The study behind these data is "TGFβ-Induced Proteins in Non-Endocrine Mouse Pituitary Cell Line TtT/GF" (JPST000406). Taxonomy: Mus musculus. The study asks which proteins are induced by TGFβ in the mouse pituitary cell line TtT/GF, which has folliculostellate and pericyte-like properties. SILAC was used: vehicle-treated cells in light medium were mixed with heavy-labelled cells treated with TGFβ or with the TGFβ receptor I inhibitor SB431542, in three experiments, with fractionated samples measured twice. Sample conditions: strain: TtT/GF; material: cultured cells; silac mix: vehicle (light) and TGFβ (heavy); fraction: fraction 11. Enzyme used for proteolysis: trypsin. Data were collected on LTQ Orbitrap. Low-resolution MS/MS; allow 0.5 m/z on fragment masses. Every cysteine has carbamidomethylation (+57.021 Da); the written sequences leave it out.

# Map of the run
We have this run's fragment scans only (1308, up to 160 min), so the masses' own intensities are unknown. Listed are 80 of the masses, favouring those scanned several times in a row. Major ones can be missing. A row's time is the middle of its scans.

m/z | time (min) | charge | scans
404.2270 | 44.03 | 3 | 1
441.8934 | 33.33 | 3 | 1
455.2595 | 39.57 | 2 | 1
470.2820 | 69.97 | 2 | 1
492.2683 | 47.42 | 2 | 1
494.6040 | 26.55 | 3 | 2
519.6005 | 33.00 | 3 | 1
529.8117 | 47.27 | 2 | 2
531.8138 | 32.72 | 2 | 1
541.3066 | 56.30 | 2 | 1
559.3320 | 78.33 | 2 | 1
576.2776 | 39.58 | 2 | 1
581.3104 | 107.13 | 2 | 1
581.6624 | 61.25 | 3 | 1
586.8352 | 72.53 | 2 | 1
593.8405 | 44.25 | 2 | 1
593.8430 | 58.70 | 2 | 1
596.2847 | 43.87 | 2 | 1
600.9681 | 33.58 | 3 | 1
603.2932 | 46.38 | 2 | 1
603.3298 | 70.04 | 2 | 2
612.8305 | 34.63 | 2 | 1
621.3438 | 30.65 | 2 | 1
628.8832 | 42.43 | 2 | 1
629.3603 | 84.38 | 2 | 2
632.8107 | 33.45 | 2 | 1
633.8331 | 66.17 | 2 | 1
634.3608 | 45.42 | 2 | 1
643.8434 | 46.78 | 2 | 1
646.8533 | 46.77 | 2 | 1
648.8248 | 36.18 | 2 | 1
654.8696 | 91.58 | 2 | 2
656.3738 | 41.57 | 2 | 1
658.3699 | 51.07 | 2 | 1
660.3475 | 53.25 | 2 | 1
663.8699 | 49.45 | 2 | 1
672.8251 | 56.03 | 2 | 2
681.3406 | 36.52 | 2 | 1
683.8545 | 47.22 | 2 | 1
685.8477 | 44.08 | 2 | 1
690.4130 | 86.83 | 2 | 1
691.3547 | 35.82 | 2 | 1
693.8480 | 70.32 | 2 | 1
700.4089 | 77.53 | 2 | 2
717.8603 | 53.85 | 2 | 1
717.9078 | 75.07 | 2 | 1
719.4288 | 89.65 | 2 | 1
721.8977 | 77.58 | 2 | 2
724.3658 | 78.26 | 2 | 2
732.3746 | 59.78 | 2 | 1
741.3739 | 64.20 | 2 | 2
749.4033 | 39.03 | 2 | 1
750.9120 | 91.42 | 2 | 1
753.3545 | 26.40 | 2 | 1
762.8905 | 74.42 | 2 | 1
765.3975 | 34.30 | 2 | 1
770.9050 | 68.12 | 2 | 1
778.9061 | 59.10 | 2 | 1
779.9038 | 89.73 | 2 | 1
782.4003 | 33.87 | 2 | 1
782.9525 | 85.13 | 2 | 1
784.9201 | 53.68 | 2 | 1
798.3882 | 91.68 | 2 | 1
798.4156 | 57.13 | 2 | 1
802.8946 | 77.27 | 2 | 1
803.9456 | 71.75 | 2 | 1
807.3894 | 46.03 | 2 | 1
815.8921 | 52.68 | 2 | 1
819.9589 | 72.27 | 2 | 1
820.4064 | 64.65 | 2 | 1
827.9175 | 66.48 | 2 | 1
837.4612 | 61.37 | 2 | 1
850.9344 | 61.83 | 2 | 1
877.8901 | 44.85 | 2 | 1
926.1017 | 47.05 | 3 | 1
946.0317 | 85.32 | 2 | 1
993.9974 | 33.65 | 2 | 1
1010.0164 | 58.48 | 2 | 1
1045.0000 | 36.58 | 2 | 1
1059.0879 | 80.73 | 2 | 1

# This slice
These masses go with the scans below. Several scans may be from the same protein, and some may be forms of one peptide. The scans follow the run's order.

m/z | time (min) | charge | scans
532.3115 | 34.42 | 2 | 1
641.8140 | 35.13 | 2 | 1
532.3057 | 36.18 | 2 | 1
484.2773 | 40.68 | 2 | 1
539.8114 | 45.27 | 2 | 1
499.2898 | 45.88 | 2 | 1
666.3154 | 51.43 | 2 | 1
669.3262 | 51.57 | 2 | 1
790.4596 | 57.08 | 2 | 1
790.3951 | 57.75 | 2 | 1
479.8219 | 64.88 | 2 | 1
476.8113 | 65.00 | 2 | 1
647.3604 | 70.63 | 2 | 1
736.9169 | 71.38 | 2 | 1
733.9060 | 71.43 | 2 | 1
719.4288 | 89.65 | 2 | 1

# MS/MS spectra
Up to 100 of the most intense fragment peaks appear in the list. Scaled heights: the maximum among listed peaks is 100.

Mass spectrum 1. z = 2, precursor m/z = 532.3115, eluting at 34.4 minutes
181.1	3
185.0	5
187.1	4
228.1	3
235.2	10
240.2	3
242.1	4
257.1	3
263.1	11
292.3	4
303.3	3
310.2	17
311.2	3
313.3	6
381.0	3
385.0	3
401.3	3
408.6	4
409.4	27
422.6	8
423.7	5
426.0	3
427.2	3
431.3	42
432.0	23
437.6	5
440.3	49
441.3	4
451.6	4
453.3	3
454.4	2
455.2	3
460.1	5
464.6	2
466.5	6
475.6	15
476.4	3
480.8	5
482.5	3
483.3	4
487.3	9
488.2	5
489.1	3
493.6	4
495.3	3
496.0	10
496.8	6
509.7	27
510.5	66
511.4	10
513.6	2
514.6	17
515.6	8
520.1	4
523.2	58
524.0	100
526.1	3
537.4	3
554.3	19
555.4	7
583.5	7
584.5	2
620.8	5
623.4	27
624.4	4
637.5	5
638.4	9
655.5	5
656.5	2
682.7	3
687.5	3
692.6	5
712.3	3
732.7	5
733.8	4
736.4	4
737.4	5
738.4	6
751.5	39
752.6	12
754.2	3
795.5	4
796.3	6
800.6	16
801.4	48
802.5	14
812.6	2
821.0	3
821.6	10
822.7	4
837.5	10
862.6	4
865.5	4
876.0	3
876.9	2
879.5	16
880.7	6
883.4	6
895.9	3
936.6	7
ID: LAQQLTVER[Label:13C(6)]
Est. probability: 0.99
Source protein: Protein Noxp20 (Fam114a1, Q9D281)
Interpreted peaks: 510.5 = y4; 523.2 = parent-H2O²⁺; 440.3 = y7²⁺; 431.3 = y7-H2O²⁺; 751.5 = y6; 623.4 = y5; 409.4 = y3; 554.3 = b5; 310.2 = y2; 879.5 = y7; 752.6 = y6+i; 511.4 = y4+i; 638.4 = b6-NH3; 555.4 = b5+i; 880.7 = y7+i; 637.5 = b6-H2O; 655.5 = b6; 624.4 = y5+i; 865.5 = b8-H2O; 537.4 = b5-NH3; 181.1 = y1; 656.5 = b6+i

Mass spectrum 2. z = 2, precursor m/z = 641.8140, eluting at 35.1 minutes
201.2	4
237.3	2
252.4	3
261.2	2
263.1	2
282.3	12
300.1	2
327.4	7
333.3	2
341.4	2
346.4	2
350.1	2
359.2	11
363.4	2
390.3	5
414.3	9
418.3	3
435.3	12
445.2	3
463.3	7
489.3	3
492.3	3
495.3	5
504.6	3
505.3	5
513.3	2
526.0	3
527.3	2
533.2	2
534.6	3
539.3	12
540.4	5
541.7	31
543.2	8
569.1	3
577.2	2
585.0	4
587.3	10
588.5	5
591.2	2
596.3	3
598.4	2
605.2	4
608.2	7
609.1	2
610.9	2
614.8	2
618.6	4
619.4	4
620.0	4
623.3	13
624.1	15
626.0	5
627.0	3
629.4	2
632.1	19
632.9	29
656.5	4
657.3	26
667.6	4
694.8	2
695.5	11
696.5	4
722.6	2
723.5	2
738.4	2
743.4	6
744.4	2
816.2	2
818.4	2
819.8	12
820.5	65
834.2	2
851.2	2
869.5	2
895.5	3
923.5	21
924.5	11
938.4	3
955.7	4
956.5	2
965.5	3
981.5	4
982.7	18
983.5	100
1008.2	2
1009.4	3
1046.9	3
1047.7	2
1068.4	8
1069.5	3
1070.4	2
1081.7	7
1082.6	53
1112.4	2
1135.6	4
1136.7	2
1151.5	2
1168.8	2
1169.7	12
ID: ISVYYNESSSK[Label:13C(6)]
Est. probability: 0.99
Source protein: Tubulin beta-6 chain (Tubb6, Q922F4)
Interpreted peaks: 983.5 = y8; 820.5 = y7; 1082.6 = y9; 541.7 = y9²⁺; 632.9 = parent-H2O²⁺; 657.3 = y6; 1169.7 = y10; 282.3 = b3-H2O; 435.3 = a4; 414.3 = y4; 463.3 = b4; 201.2 = b2; 938.4 = b8-H2O; 965.5 = y8-H2O; 492.3 = y8²⁺; 956.5 = b8

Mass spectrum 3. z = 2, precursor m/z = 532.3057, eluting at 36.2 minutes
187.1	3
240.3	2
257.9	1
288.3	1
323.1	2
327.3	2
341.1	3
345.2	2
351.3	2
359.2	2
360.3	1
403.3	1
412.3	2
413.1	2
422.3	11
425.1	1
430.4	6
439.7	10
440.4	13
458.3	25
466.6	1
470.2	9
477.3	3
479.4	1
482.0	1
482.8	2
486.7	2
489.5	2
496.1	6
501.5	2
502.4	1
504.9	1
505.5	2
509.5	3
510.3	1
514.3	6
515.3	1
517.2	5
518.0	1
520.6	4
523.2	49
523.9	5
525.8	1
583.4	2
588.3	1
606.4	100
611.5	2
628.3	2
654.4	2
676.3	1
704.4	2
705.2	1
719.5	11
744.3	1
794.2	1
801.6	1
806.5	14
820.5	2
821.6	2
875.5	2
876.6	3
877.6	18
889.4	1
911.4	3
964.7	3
ID: VSASIPEVQK[Label:13C(6)]
Est. probability: 0.99
Source protein: Inverted formin-2 (Inf2, Q0GNC1)
Interpreted peaks: 606.4 = y5; 523.2 = parent-H2O²⁺; 458.3 = b5; 877.6 = y8; 806.5 = y7; 440.4 = b5-H2O; 719.5 = y6; 439.7 = y8²⁺; 509.5 = y4; 964.7 = y9; 911.4 = b9; 187.1 = b2; 345.2 = b4; 510.3 = y4+i

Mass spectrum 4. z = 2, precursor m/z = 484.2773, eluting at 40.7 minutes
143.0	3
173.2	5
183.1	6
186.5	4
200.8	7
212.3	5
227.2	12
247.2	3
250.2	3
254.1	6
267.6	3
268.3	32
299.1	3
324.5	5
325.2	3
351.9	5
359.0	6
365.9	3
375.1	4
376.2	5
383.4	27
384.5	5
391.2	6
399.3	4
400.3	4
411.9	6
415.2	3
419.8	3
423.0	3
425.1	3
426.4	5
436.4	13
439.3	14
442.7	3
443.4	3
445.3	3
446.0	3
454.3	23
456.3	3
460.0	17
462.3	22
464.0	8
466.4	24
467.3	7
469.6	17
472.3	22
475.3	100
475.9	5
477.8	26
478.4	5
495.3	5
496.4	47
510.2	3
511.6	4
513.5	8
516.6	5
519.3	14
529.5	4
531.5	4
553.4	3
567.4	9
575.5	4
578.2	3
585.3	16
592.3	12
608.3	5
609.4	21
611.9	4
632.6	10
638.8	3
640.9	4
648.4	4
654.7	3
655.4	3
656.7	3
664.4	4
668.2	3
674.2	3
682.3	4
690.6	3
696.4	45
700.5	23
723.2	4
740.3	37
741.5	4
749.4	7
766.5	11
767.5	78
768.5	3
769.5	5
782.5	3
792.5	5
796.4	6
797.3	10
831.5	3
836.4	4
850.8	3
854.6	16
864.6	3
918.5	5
ID: ISASLLDSR[Label:13C(6)]
Est. probability: 0.99
Source protein: ER membrane protein complex subunit 8 (Emc8, O70378)
Interpreted peaks: 475.3 = parent-H2O²⁺; 767.5 = y7; 496.4 = y4; 696.4 = y6; 268.3 = y2; 383.4 = y3; 700.5 = b7; 454.3 = b5-H2O; 472.3 = b5; 609.4 = y5; 854.6 = y8; 585.3 = b6; 567.4 = b6-H2O; 183.1 = b2-H2O; 384.5 = y3+i; 478.4 = y4-H2O; 769.5 = b8-H2O; 173.2 = a2; 768.5 = y7+i; 250.2 = y2-H2O

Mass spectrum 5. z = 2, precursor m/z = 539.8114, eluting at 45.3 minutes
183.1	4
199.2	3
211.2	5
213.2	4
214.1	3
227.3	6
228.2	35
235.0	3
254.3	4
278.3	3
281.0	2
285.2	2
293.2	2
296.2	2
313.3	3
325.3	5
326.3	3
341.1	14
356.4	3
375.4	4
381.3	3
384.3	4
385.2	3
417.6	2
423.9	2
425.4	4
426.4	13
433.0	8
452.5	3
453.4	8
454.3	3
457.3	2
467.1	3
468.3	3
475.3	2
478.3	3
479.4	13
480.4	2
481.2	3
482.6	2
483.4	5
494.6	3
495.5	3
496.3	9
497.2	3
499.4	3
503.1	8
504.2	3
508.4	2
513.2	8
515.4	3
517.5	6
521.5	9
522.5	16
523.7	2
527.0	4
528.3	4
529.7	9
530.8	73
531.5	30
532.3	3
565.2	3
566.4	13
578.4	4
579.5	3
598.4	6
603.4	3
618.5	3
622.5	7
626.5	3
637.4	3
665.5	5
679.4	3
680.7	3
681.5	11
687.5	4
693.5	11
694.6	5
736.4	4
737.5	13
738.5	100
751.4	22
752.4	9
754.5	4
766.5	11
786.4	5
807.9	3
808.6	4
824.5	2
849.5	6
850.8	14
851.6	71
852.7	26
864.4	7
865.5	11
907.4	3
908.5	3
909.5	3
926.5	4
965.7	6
ID: LNIGDLQATK[Label:13C(6)]
Est. probability: 0.99
Source protein: 26S proteasome non-ATPase regulatory subunit 13 (Psmd13, Q9WVJ2)
Interpreted peaks: 738.5 = y7; 530.8 = parent-H2O²⁺; 851.6 = y8; 228.2 = b2; 852.7 = y8+i; 341.1 = b3 or y6²⁺; 737.5 = b7-NH3; 566.4 = y5; 426.4 = y8²⁺; 681.5 = y6; 496.3 = b5-NH3; 453.4 = y4; 965.7 = y9; 211.2 = b2-NH3; 325.3 = y3; 754.5 = b7; 926.5 = b9; 808.6 = b8-NH3; 736.4 = b7-H2O; 381.3 = b4-NH3; 454.3 = y4+i; 313.3 = a3; 909.5 = b9-NH3; 497.2 = b5-NH3+i

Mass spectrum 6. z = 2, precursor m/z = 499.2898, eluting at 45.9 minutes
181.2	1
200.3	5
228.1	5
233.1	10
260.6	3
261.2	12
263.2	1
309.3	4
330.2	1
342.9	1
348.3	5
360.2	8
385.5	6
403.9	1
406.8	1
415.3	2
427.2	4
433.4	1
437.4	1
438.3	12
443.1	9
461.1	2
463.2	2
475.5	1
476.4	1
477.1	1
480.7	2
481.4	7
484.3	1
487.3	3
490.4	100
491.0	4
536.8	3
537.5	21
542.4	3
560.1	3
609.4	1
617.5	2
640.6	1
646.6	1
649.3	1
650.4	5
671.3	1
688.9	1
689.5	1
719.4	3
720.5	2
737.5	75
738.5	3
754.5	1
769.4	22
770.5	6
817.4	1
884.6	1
ID: IFSIVEQR[Label:13C(6)]
Est. probability: 0.99
Source protein: Histidine--tRNA ligase, cytoplasmic (Hars1, Q61035)
Interpreted peaks: 490.4 = parent-H2O²⁺; 737.5 = y6; 537.5 = y4; 261.2 = b2; 438.3 = y3; 233.1 = a2; 443.1 = y7²⁺; 650.4 = y5; 348.3 = b3; 309.3 = y2; 542.4 = b5-H2O; 719.4 = y6-H2O; 738.5 = y6+i

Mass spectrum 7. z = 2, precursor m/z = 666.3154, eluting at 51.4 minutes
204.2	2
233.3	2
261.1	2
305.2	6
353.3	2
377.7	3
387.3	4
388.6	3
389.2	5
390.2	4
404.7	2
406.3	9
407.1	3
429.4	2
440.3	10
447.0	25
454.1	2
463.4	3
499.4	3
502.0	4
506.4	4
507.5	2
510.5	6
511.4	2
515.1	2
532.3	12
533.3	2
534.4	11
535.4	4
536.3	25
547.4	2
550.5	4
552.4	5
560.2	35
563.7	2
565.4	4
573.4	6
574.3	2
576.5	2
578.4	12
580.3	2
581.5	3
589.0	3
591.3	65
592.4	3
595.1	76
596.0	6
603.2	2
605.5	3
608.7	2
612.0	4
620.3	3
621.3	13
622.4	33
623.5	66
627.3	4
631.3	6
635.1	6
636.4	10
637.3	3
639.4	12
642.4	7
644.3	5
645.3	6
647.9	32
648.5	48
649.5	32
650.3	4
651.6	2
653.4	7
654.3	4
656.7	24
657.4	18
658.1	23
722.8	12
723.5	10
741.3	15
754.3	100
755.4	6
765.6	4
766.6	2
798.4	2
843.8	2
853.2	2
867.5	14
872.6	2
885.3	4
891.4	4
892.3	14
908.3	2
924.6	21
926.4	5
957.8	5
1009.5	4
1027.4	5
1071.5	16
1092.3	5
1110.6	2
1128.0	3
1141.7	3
ID: EMFGLYGQTTGK
Est. probability: 0.99
Source protein: Small COPII coat GTPase SAR1B (Sar1b, Q9CQC9)
Interpreted peaks: 754.3 = y7; 591.3 = y6; 560.2 = b5-H2O; 536.3 = y10²⁺; 447.0 = b4-H2O; 658.1 = parent-NH3²⁺; 924.6 = y9; 657.4 = parent-H2O²⁺; 1071.5 = y10; 741.3 = b6; 867.5 = y8; 578.4 = b5; 534.4 = y5; 723.5 = b6-H2O; 406.3 = y4; 755.4 = y7+i; 305.2 = y3; 1027.4 = b9; 389.2 = y4-NH3; 926.4 = b8; 535.4 = y5+i; 1009.5 = b9-H2O; 592.4 = y6+i; 204.2 = y2; 261.1 = b2; 798.4 = b7; 1110.6 = b10-H2O

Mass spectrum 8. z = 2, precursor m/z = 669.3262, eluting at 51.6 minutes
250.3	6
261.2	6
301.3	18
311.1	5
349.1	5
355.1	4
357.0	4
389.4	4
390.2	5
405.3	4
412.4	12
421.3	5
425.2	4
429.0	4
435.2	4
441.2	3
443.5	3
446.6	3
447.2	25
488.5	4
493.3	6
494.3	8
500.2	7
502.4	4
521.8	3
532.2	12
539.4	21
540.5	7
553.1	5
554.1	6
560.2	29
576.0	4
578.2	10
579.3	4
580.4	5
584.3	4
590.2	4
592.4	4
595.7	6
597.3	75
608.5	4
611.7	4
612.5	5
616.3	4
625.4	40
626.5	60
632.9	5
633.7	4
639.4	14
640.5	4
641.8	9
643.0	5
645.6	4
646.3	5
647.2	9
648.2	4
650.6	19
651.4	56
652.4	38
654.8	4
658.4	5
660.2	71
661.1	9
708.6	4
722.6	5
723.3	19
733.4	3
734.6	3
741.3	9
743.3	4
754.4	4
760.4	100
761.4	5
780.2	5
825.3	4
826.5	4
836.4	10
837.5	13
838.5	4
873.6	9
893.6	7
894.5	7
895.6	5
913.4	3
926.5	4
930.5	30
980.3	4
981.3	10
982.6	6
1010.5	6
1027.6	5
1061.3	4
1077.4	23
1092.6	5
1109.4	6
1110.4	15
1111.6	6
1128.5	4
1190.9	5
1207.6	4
Relative to scan 7, this peptide measures about 6.02 Da heavier. Recurring here: scan 7's b2, b5, b6, b8 and b9. Shifted by that mass: scan 7's y3 to 311.1, y4 to 412.4, y6 to 597.3, y7 to 760.4, y8 to 873.6.
ID: EMFGLYGQTTGK[Label:13C(6)]
Est. probability: 0.99
Source protein: Small COPII coat GTPase SAR1B (Sar1b, Q9CQC9)
Interpreted peaks: 760.4 = y7; 597.3 = y6; 660.2 = parent-H2O²⁺; 930.5 = y9; 560.2 = b5-H2O; 447.2 = b4-H2O; 1077.4 = y10; 539.4 = y10²⁺; 723.3 = b6-H2O; 1110.4 = b10-H2O; 412.4 = y4; 578.2 = b5; 873.6 = y8; 741.3 = b6; 261.2 = b2; 1010.5 = b9-NH3; 761.4 = y7+i; 311.1 = y3; 1027.6 = b9; 390.2 = b3-H2O; 926.5 = b8; 1128.5 = b10

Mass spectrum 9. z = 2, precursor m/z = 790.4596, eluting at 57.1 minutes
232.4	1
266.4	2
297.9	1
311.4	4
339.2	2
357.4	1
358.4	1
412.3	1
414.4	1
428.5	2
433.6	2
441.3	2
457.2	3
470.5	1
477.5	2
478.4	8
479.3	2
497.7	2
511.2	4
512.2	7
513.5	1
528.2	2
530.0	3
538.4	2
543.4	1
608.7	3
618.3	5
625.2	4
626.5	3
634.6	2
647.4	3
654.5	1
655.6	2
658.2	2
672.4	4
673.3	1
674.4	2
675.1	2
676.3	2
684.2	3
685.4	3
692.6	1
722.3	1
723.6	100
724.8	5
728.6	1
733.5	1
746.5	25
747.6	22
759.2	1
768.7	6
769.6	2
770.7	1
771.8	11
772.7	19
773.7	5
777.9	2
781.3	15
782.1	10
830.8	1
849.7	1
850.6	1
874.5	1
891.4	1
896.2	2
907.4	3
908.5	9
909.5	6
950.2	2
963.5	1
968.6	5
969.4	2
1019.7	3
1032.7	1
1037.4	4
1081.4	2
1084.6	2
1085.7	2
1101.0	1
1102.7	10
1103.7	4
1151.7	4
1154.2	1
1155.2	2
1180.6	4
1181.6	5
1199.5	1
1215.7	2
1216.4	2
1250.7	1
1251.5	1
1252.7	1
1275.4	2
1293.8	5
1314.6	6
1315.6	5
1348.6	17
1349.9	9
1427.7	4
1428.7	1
ID: K[Label:13C(6)]PPTLEPSMDIVLK[Label:13C(6)]
Est. probability: 0.99
Source protein: Ribosome-binding protein 1 (Rrbp1, Q99PL5)
Interpreted peaks: 723.6 = y13²⁺; 1348.6 = y12; 781.3 = parent-H2O²⁺; 1102.7 = b10; 908.5 = y8; 478.4 = y4; 909.5 = y8+i; 1314.6 = b12; 1315.6 = b12+i; 1037.4 = y9; 1103.7 = b10+i; 672.4 = b6; 311.4 = b3-H2O; 626.5 = y11²⁺; 675.1 = y12²⁺; 479.3 = y4+i; 673.3 = b6+i

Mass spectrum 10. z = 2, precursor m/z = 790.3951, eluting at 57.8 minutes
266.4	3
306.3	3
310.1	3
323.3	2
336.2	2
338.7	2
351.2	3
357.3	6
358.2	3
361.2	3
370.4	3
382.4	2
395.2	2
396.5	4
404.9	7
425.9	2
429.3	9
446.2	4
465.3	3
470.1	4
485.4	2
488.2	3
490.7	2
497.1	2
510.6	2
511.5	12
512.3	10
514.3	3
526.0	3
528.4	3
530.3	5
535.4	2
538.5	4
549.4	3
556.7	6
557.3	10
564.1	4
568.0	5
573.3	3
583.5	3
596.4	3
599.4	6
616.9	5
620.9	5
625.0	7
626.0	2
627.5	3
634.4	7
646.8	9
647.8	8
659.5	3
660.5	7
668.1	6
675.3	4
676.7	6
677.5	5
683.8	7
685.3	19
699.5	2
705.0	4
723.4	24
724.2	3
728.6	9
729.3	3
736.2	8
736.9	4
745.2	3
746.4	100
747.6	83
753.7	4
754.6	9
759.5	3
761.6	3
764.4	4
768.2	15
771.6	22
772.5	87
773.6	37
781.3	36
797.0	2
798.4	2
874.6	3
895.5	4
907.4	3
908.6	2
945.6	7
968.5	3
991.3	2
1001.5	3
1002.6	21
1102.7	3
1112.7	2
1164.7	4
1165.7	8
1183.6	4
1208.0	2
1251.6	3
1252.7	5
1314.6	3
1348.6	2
ID: LLTSYGFIQCSER[Label:13C(6)]
Est. probability: 0.90
Source protein: Cold shock domain-containing protein E1 (Csde1, Q91W50)
Interpreted peaks: 781.3 = parent-H2O²⁺; 1002.6 = y8; 685.3 = y5; 557.3 = y4; 754.6 = a7; 945.6 = y7; 895.5 = b8; 1183.6 = b10; 798.4 = y6

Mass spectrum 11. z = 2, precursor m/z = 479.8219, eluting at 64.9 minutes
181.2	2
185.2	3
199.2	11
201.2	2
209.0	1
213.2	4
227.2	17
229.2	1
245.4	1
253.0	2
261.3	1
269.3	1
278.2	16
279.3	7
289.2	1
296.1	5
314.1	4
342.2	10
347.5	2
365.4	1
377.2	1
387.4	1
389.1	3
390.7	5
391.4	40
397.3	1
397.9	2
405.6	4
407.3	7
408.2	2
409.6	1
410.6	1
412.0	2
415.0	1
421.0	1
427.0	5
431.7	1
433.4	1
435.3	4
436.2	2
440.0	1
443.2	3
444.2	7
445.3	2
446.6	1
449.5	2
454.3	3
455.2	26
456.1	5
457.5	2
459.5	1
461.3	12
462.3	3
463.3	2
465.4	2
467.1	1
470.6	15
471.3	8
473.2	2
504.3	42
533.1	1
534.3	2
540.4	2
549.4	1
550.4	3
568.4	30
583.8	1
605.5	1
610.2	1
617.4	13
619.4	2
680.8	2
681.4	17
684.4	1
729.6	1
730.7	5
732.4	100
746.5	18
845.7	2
ID: IIDLIIPR[Label:13C(6)]
Est. probability: 0.99
Source protein: Delta-1-pyrroline-5-carboxylate synthase (Aldh18a1, Q9Z110)
Interpreted peaks: 732.4 = y6; 504.3 = y4; 391.4 = y3; 568.4 = b5; 455.2 = b4; 681.4 = b6; 227.2 = b2; 278.2 = y2; 470.6 = parent-H2O²⁺; 617.4 = y5; 199.2 = a2; 342.2 = b3; 456.1 = b4+i; 314.1 = a3; 550.4 = b5-H2O; 181.2 = y1; 845.7 = y7; 540.4 = a5

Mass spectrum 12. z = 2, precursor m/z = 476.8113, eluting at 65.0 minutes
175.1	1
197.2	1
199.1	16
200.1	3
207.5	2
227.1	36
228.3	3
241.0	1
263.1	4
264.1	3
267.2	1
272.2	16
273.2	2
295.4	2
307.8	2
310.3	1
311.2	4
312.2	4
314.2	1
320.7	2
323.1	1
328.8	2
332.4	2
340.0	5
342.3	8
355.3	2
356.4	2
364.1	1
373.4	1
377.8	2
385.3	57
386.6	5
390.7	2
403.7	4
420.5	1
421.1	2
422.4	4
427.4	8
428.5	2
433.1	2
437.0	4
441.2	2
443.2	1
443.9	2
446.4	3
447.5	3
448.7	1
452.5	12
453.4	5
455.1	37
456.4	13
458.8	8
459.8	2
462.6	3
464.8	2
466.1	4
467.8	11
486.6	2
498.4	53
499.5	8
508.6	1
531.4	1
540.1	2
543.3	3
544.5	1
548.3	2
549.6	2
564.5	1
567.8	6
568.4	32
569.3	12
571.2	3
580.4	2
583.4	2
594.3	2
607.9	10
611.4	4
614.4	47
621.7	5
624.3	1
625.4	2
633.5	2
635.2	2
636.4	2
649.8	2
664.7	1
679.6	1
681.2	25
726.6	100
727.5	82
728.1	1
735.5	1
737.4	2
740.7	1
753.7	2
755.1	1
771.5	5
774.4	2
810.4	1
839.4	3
Compared with scan 11, the neutral mass is about 6.02 Da lighter. Recurring here: scan 11's b2, b3, b4, b5 and b6. Shifted by that mass: that scan's y2 to 272.2, y3 to 385.3, y4 to 498.4, y5 to 611.4, y6 to 726.6.
ID: IIDLIIPR
Est. probability: 0.99
Source protein: Delta-1-pyrroline-5-carboxylate synthase (Aldh18a1, Q9Z110)
Interpreted peaks: 726.6 = y6; 385.3 = y3; 498.4 = y4; 455.1 = b4; 227.1 = b2; 568.4 = b5; 681.2 = b6; 272.2 = y2; 199.1 = a2; 569.3 = b5+i; 467.8 = parent-H2O²⁺; 342.3 = b3; 499.5 = y4+i; 611.4 = y5

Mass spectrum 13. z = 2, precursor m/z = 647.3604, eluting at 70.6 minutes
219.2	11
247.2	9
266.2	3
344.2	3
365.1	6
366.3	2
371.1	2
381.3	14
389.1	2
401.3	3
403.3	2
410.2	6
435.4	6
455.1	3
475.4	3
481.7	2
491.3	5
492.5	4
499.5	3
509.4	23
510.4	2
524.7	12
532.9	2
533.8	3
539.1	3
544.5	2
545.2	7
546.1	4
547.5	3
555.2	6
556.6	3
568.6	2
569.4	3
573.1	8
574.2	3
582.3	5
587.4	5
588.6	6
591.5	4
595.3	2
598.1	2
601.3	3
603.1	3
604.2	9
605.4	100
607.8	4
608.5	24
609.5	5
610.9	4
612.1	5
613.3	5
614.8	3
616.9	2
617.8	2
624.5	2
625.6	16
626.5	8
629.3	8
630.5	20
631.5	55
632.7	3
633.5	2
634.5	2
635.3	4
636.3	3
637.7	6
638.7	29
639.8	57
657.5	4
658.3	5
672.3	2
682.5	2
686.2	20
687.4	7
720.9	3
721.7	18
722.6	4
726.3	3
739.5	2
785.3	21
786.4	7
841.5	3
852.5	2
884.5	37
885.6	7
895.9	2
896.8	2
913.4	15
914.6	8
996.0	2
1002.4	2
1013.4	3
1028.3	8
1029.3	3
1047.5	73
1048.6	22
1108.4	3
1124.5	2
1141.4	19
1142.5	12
ID: VFYYLVQDLK[Label:13C(6)]
Est. probability: 0.99
Source protein: Protein mago nashi homolog 2 (Magohb, Q9CQL1) (or a close relative)
Interpreted peaks: 1047.5 = y8; 884.5 = y7; 608.5 = y5; 509.4 = y4; 1048.6 = y8+i; 785.3 = b6; 686.2 = b5; 1141.4 = b9; 913.4 = b7; 381.3 = y3; 1142.5 = b9+i; 524.7 = y8²⁺; 219.2 = a2; 247.2 = b2; 573.1 = b4; 914.6 = b7+i; 885.6 = y7+i; 786.4 = b6+i; 687.4 = b5+i; 545.2 = a4; 555.2 = b4-H2O; 410.2 = b3; 609.5 = y5+i; 491.3 = y4-H2O; 266.2 = y2; 574.2 = b4+i; 510.4 = y4+i; 1124.5 = b9-NH3

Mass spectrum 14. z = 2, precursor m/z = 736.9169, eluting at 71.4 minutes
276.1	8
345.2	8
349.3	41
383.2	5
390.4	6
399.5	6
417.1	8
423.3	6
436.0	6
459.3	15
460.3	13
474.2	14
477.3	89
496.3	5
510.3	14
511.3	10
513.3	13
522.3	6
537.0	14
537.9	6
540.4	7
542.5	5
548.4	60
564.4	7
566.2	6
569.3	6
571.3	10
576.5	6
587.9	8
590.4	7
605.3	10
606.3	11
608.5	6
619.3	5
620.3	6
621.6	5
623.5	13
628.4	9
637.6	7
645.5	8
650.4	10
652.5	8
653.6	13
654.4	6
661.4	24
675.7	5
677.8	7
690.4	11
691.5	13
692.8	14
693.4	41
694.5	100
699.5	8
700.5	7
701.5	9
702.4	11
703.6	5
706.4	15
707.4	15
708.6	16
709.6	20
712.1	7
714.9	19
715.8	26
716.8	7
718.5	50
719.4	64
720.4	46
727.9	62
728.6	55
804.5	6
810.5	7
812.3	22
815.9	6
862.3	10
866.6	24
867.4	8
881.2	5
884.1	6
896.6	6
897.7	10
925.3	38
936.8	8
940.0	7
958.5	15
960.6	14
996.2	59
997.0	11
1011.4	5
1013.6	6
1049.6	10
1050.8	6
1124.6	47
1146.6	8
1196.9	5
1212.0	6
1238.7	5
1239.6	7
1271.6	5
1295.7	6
ID: LAAAWDALIAQPAR[Label:13C(6)]
Est. probability: 0.99
Source protein: ADP-dependent glucokinase (Adpgk, Q8VDL4)
Interpreted peaks: 477.3 = y4; 727.9 = parent-H2O²⁺; 548.4 = y5; 1124.6 = b11; 349.3 = y3; 925.3 = b9; 661.4 = y6; 812.3 = b8; 459.3 = y4-H2O; 960.6 = y9; 513.3 = b5; 628.4 = b6; 1146.6 = y10; 699.5 = b7; 423.3 = y8²⁺; 1271.6 = y12-NH3

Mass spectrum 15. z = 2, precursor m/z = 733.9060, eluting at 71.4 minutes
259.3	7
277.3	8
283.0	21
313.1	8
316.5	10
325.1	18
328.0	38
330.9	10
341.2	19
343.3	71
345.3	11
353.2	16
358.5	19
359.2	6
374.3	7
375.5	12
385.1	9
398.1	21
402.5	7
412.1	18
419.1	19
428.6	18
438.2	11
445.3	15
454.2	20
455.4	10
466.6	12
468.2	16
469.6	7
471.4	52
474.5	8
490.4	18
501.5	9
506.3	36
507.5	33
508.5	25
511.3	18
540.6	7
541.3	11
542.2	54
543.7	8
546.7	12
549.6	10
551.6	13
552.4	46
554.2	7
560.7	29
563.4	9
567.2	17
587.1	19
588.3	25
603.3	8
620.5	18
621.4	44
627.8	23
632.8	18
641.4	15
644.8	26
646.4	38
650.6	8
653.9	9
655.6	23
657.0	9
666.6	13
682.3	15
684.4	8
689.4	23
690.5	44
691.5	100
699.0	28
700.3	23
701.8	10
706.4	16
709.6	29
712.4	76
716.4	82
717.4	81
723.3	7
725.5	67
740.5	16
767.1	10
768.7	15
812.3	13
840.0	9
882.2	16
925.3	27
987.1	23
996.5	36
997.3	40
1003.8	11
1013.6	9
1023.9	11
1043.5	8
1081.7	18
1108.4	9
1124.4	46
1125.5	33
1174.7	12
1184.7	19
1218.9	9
Relative to scan 14, this peptide measures about 6.02 Da lighter. Shared peaks include scan 14's b8, b9 and b11. Moved by the same mass: that scan's y3 to 343.3, y4 to 471.4, y5 to 542.2.
ID: LAAAWDALIAQPAR
Est. probability: 0.95
Source protein: ADP-dependent glucokinase (Adpgk, Q8VDL4)
Interpreted peaks: 343.3 = y3; 542.2 = y5; 471.4 = y4; 1124.4 = b11; 996.5 = b10; 1125.5 = b11+i; 925.3 = b9; 454.2 = y4-NH3; 325.1 = y3-H2O; 812.3 = b8

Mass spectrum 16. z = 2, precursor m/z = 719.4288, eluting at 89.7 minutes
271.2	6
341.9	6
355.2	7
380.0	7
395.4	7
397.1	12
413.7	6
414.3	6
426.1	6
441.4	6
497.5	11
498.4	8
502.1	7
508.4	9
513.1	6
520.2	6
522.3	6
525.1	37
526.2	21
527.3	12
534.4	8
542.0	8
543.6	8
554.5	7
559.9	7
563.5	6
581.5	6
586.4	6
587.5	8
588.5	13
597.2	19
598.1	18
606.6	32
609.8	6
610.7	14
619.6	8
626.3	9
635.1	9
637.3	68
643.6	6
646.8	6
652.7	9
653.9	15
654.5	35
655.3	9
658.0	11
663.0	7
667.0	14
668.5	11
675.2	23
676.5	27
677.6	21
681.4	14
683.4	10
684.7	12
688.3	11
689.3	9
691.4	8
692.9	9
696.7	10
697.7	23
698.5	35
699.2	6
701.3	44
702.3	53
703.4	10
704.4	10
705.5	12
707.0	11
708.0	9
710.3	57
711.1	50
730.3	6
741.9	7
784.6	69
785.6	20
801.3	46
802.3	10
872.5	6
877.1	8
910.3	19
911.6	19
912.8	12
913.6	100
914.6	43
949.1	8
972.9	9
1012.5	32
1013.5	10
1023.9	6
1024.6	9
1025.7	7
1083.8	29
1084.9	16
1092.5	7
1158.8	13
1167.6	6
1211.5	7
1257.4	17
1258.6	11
ID: ILQAVEFPFLVR[Label:13C(6)]
Est. probability: 0.99
Source protein: cAMP-dependent protein kinase catalytic subunit beta (Prkacb, P68181)
Interpreted peaks: 913.6 = y7; 784.6 = y6; 637.3 = y5; 710.3 = parent-H2O²⁺; 801.3 = b7; 914.6 = y7+i; 525.1 = b5; 654.5 = b6; 1012.5 = y8; 606.6 = y10²⁺; 1083.8 = y9; 785.6 = y6+i; 1084.9 = y9+i; 1158.8 = b10; 802.3 = b7+i; 1013.5 = y8+i; 508.4 = b5-NH3; 355.2 = b3; 663.0 = y11²⁺; 522.3 = y4-H2O; 426.1 = b4

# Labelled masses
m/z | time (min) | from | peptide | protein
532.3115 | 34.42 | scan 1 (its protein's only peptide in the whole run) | LAQQLTVER[Label:13C(6)] | Fam114a1 (rests on one peptide)
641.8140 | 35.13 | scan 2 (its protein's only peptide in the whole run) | ISVYYNESSSK[Label:13C(6)] | Tubb6 (rests on one peptide)
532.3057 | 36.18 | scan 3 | VSASIPEVQK[Label:13C(6)] | Inf2
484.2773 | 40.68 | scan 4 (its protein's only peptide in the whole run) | ISASLLDSR[Label:13C(6)] | Emc8 (rests on one peptide)
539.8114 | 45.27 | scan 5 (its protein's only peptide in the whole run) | LNIGDLQATK[Label:13C(6)] | Psmd13 (rests on one peptide)
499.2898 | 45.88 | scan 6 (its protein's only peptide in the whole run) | IFSIVEQR[Label:13C(6)] | Hars1 (rests on one peptide)
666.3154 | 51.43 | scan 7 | EMFGLYGQTTGK | Sar1b
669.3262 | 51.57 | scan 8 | EMFGLYGQTTGK[Label:13C(6)] | Sar1b
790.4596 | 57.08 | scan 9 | K[Label:13C(6)]PPTLEPSMDIVLK[Label:13C(6)] | Rrbp1
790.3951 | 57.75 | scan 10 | LLTSYGFIQCSER[Label:13C(6)] | Csde1
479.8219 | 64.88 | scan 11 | IIDLIIPR[Label:13C(6)] | Aldh18a1
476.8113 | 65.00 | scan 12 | IIDLIIPR | Aldh18a1
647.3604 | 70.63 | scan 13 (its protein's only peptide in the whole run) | VFYYLVQDLK[Label:13C(6)] | Magohb (or a close relative) (rests on one peptide)
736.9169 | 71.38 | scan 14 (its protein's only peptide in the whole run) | LAAAWDALIAQPAR[Label:13C(6)] | Adpgk (rests on one peptide)
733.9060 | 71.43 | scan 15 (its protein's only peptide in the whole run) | LAAAWDALIAQPAR | Adpgk (rests on one peptide)
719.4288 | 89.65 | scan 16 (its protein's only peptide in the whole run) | ILQAVEFPFLVR[Label:13C(6)] | Prkacb (rests on one peptide)